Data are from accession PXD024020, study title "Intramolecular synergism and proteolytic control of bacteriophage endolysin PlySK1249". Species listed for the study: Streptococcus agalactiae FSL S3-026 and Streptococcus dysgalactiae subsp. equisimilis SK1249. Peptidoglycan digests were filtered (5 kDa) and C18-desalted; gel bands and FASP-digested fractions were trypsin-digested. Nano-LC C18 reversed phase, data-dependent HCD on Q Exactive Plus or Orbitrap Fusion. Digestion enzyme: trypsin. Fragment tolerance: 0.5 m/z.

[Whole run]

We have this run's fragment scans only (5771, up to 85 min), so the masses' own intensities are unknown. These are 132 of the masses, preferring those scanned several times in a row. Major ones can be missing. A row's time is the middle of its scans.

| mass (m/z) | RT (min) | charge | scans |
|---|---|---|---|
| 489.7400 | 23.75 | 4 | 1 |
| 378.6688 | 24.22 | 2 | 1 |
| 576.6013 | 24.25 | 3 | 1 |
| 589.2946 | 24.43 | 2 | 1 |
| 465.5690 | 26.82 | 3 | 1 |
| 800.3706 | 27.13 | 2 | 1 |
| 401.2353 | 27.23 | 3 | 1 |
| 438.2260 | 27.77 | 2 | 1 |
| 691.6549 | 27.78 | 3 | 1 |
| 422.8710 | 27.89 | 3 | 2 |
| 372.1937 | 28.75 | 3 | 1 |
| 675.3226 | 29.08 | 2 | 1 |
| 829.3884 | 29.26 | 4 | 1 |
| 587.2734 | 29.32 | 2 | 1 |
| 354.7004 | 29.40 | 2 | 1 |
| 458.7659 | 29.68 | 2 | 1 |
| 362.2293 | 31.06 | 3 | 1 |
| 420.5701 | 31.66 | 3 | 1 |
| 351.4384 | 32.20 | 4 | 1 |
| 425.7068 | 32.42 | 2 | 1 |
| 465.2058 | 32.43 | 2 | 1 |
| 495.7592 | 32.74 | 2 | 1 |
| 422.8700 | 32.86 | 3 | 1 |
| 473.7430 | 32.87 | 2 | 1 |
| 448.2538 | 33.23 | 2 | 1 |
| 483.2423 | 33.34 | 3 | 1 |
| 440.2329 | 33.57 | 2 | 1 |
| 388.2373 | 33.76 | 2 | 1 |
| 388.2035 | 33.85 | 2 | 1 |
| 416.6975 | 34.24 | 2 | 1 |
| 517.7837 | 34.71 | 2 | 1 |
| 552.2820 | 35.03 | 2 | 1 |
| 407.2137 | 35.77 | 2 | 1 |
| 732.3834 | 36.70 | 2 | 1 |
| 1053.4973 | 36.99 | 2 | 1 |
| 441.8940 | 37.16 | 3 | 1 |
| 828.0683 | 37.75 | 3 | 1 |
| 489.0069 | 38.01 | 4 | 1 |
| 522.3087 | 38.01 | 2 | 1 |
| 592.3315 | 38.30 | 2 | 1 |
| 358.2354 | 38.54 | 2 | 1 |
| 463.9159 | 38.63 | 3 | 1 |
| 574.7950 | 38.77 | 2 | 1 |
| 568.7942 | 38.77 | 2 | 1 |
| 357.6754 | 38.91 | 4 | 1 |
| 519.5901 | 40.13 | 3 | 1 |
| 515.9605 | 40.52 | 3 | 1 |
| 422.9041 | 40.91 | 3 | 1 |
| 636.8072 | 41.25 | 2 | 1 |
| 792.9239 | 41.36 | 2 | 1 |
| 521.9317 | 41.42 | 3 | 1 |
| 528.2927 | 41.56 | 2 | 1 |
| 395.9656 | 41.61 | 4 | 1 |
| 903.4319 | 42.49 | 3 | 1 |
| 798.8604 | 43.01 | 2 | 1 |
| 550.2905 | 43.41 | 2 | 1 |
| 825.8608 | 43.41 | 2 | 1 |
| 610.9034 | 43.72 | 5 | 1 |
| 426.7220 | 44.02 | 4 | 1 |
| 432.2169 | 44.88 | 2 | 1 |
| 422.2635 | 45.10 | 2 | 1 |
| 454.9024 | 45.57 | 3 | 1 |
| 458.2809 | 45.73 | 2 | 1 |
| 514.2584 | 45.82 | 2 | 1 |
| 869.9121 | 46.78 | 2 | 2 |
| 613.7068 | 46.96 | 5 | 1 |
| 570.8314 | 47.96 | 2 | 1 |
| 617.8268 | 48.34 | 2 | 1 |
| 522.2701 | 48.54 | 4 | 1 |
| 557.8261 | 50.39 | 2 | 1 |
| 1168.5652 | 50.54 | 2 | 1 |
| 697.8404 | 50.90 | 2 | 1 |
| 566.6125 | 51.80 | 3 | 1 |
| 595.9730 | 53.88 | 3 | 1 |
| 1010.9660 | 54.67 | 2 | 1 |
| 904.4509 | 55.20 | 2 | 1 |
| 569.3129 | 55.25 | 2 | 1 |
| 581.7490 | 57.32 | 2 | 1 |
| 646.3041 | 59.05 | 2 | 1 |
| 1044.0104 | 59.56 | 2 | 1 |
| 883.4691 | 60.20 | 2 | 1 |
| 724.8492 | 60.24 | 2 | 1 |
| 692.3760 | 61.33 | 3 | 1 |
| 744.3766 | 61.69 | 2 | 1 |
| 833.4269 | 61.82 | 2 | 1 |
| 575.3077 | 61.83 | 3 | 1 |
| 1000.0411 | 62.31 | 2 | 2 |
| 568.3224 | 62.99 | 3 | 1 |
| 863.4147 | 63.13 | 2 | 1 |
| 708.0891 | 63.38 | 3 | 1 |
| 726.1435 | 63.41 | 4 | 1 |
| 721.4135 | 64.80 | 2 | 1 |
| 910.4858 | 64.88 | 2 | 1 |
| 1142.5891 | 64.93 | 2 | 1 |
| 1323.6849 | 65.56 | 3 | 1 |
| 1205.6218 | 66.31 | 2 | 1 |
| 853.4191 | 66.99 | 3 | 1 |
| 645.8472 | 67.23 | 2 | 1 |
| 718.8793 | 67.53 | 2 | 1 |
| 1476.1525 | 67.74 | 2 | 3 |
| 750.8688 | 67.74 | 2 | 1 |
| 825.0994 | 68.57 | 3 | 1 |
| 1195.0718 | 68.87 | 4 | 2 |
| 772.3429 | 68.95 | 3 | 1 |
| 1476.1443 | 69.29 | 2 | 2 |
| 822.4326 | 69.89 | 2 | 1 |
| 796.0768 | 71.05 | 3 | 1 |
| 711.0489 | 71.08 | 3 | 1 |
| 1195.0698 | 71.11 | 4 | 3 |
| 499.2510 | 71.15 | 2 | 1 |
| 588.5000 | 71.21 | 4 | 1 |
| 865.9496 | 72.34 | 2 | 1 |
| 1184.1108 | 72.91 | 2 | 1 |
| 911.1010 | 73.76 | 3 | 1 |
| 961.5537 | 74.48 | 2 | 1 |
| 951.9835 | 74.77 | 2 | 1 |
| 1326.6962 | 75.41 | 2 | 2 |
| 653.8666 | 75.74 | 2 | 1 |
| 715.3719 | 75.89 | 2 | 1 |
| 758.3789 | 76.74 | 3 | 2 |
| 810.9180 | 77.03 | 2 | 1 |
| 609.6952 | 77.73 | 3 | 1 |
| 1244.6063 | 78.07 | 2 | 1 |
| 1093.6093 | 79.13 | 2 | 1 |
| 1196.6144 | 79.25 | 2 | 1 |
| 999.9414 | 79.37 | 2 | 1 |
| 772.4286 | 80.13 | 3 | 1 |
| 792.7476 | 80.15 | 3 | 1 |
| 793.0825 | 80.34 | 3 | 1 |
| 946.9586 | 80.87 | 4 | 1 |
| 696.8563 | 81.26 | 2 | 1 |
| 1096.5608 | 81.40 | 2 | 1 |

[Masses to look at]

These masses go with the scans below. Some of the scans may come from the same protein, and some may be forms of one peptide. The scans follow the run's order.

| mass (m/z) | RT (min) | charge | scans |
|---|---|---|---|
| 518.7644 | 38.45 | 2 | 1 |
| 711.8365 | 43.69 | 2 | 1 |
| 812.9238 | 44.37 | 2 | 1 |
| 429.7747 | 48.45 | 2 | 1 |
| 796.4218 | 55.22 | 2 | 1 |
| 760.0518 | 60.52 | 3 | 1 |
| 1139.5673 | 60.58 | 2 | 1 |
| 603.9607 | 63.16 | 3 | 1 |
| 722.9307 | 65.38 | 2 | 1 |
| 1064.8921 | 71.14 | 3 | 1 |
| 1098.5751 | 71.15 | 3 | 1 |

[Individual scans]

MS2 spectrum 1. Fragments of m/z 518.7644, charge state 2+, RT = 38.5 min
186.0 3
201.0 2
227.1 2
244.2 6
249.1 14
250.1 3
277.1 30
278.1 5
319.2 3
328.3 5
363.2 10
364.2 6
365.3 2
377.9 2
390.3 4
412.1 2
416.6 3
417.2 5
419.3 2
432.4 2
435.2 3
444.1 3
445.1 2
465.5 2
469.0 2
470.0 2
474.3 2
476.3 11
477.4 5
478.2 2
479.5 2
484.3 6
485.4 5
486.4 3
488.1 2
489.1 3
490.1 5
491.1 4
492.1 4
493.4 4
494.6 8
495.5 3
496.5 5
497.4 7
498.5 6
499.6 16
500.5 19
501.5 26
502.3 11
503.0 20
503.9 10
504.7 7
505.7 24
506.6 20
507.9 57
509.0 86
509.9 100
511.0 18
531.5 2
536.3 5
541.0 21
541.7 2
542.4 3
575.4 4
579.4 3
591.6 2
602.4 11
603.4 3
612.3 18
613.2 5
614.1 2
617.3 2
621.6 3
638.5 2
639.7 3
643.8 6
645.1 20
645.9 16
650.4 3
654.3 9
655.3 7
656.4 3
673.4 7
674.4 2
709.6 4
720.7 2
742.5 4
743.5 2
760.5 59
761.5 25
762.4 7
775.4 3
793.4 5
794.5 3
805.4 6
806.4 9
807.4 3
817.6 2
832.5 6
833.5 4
Interpretation: unassigned

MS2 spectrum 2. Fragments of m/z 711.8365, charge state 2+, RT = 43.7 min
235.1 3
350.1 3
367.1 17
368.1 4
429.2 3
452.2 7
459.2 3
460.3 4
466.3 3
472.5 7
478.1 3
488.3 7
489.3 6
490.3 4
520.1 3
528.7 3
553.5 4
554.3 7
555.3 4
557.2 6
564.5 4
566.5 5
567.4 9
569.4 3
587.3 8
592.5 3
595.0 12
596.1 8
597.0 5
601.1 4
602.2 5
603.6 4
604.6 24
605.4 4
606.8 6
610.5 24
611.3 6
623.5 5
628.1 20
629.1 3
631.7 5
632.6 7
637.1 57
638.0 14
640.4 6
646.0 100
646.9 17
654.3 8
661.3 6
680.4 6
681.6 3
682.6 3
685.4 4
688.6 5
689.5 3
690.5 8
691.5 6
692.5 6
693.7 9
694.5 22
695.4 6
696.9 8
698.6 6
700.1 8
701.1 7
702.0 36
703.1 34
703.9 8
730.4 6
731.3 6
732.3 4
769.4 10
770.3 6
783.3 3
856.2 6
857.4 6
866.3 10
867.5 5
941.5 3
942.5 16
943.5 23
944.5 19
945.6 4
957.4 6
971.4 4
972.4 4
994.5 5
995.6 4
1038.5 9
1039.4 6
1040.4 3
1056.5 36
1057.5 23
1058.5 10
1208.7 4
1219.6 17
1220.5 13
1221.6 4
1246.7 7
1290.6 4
Interpretation: not identified

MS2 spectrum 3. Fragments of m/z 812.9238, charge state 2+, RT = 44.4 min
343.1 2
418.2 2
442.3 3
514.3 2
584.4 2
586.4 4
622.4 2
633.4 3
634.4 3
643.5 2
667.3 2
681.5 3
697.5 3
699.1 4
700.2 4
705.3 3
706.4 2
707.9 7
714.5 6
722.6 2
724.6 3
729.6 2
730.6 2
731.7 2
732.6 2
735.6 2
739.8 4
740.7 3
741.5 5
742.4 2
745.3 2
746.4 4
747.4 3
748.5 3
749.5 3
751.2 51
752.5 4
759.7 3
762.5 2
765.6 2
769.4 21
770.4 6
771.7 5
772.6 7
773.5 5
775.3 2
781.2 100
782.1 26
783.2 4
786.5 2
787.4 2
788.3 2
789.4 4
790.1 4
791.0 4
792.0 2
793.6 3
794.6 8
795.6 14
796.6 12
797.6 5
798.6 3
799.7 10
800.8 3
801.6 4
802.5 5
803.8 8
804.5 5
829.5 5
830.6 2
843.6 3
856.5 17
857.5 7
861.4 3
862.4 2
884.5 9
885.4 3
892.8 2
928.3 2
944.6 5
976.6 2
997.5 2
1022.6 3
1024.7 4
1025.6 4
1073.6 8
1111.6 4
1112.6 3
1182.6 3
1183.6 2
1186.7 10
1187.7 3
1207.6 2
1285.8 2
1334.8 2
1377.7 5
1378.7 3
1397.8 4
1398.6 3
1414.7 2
Interpretation: no peptide assigned

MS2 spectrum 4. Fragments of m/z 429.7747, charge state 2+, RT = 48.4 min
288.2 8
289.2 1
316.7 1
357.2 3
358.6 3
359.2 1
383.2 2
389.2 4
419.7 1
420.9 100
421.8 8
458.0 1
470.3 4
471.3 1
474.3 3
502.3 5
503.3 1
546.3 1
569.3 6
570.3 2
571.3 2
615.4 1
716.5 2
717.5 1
Interpretation: no peptide assigned

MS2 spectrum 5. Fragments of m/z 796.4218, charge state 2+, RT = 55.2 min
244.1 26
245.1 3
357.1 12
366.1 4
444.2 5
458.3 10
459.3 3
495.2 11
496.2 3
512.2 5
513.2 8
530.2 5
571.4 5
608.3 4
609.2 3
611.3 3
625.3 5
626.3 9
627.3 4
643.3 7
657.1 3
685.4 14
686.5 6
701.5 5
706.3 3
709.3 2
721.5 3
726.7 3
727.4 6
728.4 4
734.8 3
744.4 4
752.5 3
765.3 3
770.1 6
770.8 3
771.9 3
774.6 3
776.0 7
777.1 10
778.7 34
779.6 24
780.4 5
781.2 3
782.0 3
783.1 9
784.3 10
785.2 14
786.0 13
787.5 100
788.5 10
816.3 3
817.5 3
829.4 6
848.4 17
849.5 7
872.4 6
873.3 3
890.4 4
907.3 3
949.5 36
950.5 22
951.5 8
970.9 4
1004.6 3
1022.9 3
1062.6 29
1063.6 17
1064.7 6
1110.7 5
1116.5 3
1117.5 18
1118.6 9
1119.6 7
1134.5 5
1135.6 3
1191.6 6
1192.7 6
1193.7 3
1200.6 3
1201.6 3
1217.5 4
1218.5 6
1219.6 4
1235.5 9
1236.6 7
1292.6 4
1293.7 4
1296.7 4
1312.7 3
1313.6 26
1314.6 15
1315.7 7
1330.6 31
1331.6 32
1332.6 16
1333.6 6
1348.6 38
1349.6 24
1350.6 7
Interpretation: QGNTEITYNITIPK (high)
Ions assigned:
244.1: y2
357.1: y3
458.3: y4
459.3: y4 13C
512.2: b5-H2O
513.2: b5-NH3
530.2: b5
571.4: y5
625.3: b6-H2O
626.3: b6-NH3
627.3: b6-NH3 13C
643.3: b6
685.4: y6
686.5: y6 13C
744.4: b7
787.5: p-H2O²⁺
848.4: y7
849.5: y7 13C
890.4: b8-NH3
907.3: b8
949.5: y8
950.5: y8 13C
1062.6: y9
1063.6: y9 13C
1116.5: b10-H2O
1117.5: b10-NH3
1118.6: b10-NH3 13C
1134.5: b10
1135.6: b10 13C
1191.6: y10
1192.7: y10 13C
1217.5: b11-H2O
1218.5: b11-NH3
1219.6: b11-NH3 13C
1235.5: b11
1236.6: b11 13C
1292.6: y11
1293.7: y11 13C
1330.6: b12-H2O
1331.6: b12-NH3
1332.6: b12-NH3 13C
1348.6: b12
1349.6: b12 13C

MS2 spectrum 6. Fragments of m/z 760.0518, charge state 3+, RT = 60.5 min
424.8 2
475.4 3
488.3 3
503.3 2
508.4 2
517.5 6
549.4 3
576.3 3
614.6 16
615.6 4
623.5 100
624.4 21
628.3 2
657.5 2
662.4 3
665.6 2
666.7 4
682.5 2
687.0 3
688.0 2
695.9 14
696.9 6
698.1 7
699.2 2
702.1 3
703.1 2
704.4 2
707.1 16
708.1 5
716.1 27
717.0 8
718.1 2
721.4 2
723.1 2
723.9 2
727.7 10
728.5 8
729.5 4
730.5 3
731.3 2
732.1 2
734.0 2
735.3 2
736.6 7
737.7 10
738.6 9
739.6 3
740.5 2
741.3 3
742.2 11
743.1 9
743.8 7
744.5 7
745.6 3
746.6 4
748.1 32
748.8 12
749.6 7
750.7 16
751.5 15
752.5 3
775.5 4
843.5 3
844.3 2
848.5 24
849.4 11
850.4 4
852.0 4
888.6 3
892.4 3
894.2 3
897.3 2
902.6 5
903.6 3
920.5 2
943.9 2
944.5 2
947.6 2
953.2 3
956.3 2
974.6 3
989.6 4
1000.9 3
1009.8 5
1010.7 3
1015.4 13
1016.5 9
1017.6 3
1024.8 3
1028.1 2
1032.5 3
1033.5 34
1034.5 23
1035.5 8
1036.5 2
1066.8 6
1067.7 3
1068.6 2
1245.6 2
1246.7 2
Interpretation: ETYFEHLIPNSVSGQTTLNK (high)
Ions assigned:
475.4: y4
576.3: y5
623.5: y12²⁺
704.4: y6
707.1: b12-H2O²⁺
716.1: b12²⁺
848.5: y8
849.4: y8 13C
1015.4: b8-H2O or y18-H2O²⁺
1033.5: b8
1245.6: y12
1246.7: y12 13C

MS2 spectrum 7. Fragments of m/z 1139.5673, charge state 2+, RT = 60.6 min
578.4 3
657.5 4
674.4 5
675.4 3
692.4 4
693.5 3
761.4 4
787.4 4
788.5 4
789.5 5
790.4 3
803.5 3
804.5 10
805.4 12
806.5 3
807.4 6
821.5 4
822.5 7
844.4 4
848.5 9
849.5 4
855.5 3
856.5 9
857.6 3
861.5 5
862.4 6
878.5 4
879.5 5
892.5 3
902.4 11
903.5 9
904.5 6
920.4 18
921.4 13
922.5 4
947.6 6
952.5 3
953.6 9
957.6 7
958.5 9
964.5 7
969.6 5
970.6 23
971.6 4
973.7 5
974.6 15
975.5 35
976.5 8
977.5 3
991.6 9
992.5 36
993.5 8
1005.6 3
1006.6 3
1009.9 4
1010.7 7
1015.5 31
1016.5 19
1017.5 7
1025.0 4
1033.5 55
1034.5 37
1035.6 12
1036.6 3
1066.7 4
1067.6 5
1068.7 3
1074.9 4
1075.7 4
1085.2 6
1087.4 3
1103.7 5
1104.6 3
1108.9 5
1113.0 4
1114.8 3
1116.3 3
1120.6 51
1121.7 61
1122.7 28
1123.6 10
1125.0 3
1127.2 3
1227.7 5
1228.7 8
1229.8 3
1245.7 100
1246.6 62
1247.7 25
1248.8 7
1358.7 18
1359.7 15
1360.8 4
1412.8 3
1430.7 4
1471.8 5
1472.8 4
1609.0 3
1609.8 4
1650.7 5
Same neutral mass as scan 6, at another charge and at about the same time. The peaks in common include that scan's b8, y8 and y12.
Interpretation: ETYFEHLIPNSVSGQTTLNK (high)
Ions assigned:
761.4: y7
805.4: y15²⁺
807.4: b6
848.5: y8
849.5: y8 13C
892.5: a7
902.4: b7-H2O
920.4: b7
921.4: b7 13C
947.6: y9
1015.5: b8-H2O
1016.5: b8-H2O 13C
1033.5: b8
1034.5: y10
1035.6: y10 13C
1245.7: y12
1246.6: y12 13C
1358.7: y13
1359.7: y13 13C
1412.8: b12-H2O
1430.7: b12
1471.8: y14
1472.8: y14 13C
1609.0: y15
1609.8: y15 13C

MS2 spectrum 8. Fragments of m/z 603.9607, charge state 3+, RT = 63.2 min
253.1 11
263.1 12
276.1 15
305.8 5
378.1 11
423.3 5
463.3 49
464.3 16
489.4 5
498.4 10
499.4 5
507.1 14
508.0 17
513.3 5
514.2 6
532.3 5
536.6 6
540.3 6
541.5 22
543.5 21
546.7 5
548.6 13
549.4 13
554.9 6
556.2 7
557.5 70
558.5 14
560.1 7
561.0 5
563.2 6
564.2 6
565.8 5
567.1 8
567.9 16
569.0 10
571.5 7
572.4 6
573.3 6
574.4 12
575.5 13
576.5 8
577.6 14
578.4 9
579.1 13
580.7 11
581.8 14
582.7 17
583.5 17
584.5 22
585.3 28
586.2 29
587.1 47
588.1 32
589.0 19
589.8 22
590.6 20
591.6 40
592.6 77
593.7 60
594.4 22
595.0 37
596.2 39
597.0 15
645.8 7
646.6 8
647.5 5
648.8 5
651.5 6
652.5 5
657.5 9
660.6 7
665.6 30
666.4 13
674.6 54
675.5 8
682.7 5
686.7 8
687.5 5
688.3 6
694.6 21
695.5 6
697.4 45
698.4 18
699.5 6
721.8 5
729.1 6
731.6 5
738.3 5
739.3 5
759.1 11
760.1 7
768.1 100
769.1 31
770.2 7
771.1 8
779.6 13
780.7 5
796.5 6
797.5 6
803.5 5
Interpretation: FQFPHNDQVSFPIPH (high)
Ions assigned:
253.1: y2
276.1: b2
423.3: b3
463.3: y4
464.3: y4 13C
508.0: b8²⁺
557.5: b9²⁺
577.6: y10²⁺
674.6: b11²⁺
694.6: y12²⁺
697.4: y6
698.4: y6 13C
768.1: y13²⁺
779.6: b13²⁺
796.5: y7

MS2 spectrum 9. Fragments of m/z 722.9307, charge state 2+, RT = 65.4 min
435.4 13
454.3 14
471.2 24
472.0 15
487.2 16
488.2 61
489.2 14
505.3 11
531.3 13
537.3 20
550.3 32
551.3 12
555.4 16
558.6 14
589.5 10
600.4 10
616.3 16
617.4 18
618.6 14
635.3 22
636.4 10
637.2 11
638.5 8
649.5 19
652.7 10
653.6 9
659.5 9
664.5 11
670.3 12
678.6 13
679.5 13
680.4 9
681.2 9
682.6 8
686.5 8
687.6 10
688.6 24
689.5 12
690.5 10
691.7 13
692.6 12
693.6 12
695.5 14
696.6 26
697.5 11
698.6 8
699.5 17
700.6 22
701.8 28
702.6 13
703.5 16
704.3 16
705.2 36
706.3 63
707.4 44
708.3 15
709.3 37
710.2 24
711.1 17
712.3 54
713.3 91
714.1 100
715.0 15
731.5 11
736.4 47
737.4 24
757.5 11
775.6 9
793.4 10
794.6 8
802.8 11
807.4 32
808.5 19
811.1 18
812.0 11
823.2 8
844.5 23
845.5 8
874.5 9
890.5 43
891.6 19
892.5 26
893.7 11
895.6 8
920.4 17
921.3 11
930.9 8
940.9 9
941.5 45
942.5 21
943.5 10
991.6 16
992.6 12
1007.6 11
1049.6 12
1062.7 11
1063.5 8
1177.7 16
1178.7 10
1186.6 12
Interpretation: LGVLATPGVSYLVR (high)
Ions assigned:
454.3: b5
537.3: b6-H2O
550.3: y4
551.3: y4 13C
555.4: b6
637.2: y5
709.3: b8
714.1: p-H2O²⁺
736.4: y6
737.4: y6 13C
793.4: y7
890.5: y8
891.6: y8 13C
895.6: b10
991.6: y9
992.6: y9 13C
1062.7: y10
1063.5: y10 13C

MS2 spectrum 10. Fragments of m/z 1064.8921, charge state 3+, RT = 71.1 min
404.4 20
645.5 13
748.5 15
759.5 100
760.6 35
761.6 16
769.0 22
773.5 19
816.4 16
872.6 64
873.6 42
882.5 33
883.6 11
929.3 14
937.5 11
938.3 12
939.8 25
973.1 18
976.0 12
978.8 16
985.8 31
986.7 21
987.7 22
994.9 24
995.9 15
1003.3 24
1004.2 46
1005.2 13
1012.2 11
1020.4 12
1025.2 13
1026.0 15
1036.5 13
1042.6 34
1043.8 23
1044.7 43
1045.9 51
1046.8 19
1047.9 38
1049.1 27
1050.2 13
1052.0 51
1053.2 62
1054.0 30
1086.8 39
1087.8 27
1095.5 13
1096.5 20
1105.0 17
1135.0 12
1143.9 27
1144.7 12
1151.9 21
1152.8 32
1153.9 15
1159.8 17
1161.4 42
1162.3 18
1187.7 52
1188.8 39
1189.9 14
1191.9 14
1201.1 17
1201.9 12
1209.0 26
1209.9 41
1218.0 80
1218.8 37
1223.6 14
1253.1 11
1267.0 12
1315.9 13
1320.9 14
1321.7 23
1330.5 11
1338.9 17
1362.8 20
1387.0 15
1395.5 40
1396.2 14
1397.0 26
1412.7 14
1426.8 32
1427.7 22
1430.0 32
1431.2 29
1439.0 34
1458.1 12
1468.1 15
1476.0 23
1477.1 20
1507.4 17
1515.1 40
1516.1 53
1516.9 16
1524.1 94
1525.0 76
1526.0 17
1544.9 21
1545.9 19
Interpretation: NQVYQDKPFTVNTLDNQTTLLNQLSGLK (high)
Ions assigned:
404.4: y4
645.5: y6
748.5: b6
759.5: y7
760.6: y7 13C
872.6: y8
873.6: y8 13C
882.5: b15²⁺
939.8: b16²⁺
985.8: y9
1086.8: y10
1087.8: y10 13C
1105.0: b19²⁺
1161.4: b20²⁺
1187.7: y11
1188.8: y11 13C
1218.0: b21²⁺
1315.9: y12
1320.9: b11
1338.9: b23²⁺
1395.5: b24²⁺
1430.0: y13
1431.2: y13 13C
1439.0: b25²⁺
1476.0: y26²⁺
1524.1: b27²⁺
1544.9: y14
1545.9: y14 13C

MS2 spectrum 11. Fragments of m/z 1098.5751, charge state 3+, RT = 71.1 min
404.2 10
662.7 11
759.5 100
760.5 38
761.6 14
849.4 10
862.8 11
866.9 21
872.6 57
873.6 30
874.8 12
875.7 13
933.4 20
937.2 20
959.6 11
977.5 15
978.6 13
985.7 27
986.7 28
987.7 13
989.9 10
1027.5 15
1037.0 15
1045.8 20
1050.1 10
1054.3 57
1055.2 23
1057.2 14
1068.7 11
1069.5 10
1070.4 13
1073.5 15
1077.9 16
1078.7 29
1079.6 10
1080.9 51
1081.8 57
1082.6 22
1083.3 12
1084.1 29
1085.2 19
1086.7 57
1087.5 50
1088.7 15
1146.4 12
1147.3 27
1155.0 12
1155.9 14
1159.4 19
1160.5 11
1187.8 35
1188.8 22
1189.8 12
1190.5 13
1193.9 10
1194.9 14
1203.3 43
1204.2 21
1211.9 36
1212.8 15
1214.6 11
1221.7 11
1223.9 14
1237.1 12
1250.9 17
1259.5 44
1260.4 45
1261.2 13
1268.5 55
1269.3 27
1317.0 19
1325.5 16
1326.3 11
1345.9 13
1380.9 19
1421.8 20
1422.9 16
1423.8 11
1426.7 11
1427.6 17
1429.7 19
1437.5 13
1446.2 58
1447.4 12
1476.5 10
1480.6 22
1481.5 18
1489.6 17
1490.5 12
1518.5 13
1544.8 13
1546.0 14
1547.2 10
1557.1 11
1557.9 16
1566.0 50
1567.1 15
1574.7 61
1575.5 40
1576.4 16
Relative to scan 10, the neutral mass is about 101.05 Da heavier. Shared peaks include that scan's y4, y7, y8, y9, y10, y11 and y14. Moved by the same mass, divided by the ion's charge: scan 10's b6 to 849.4 (b7 here), b11 to 1421.8 (b12 here), b20²⁺ to 1211.9 (b21²⁺ here), b21²⁺ to 1268.5 (b22²⁺ here), b27²⁺ to 1574.7 (b28²⁺ here).
Interpretation: TNQVYQDKPFTVNTLDNQTTLLNQLSGLK (high)
Ions assigned:
404.2: y4
759.5: y7
760.5: y7 13C
849.4: b7
872.6: y8
873.6: y8 13C
875.7: b15²⁺
937.2: y17²⁺
977.5: b8
985.7: y9
986.7: y18²⁺
1054.3: b18²⁺
1068.7: y10-H2O
1086.7: y10
1087.5: y10 13C
1159.4: y21²⁺
1187.8: y11
1188.8: y11 13C
1211.9: b21²⁺
1221.7: b10
1268.5: b22²⁺
1421.8: b12
1422.9: b12 13C
1544.8: y14
1546.0: y14 13C
1574.7: b28²⁺

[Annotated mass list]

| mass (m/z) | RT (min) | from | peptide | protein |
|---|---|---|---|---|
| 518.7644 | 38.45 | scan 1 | not assigned | - |
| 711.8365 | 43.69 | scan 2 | not assigned | - |
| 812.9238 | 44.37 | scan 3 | not assigned | - |
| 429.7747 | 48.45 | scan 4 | not assigned | - |
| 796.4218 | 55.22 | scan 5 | QGNTEITYNITIPK | ABC transporter, permease protein (A0A076Z185) |
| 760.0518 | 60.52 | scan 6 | ETYFEHLIPNSVSGQTTLNK | ABC transporter, permease protein (A0A076Z185) |
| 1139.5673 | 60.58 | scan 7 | ETYFEHLIPNSVSGQTTLNK | ABC transporter, permease protein (A0A076Z185) |
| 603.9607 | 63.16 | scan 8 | FQFPHNDQVSFPIPH | ABC transporter, permease protein (A0A076Z185) |
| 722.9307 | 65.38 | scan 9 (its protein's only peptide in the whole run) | LGVLATPGVSYLVR | glmM (rests on one peptide) |
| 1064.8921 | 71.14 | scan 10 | NQVYQDKPFTVNTLDNQTTLLNQLSGLK | ABC transporter, permease protein (A0A076Z185) |
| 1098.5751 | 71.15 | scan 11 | TNQVYQDKPFTVNTLDNQTTLLNQLSGLK | ABC transporter, permease protein (A0A076Z185) |

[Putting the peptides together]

- Scans 5, 6, 7, 8, 10 and 11: 5 peptides of ABC transporter, permease protein (NCTC8181_01153, A0A076Z185). These scans cover residues 600-648, 657-670 and 727-741 of its 859 residues.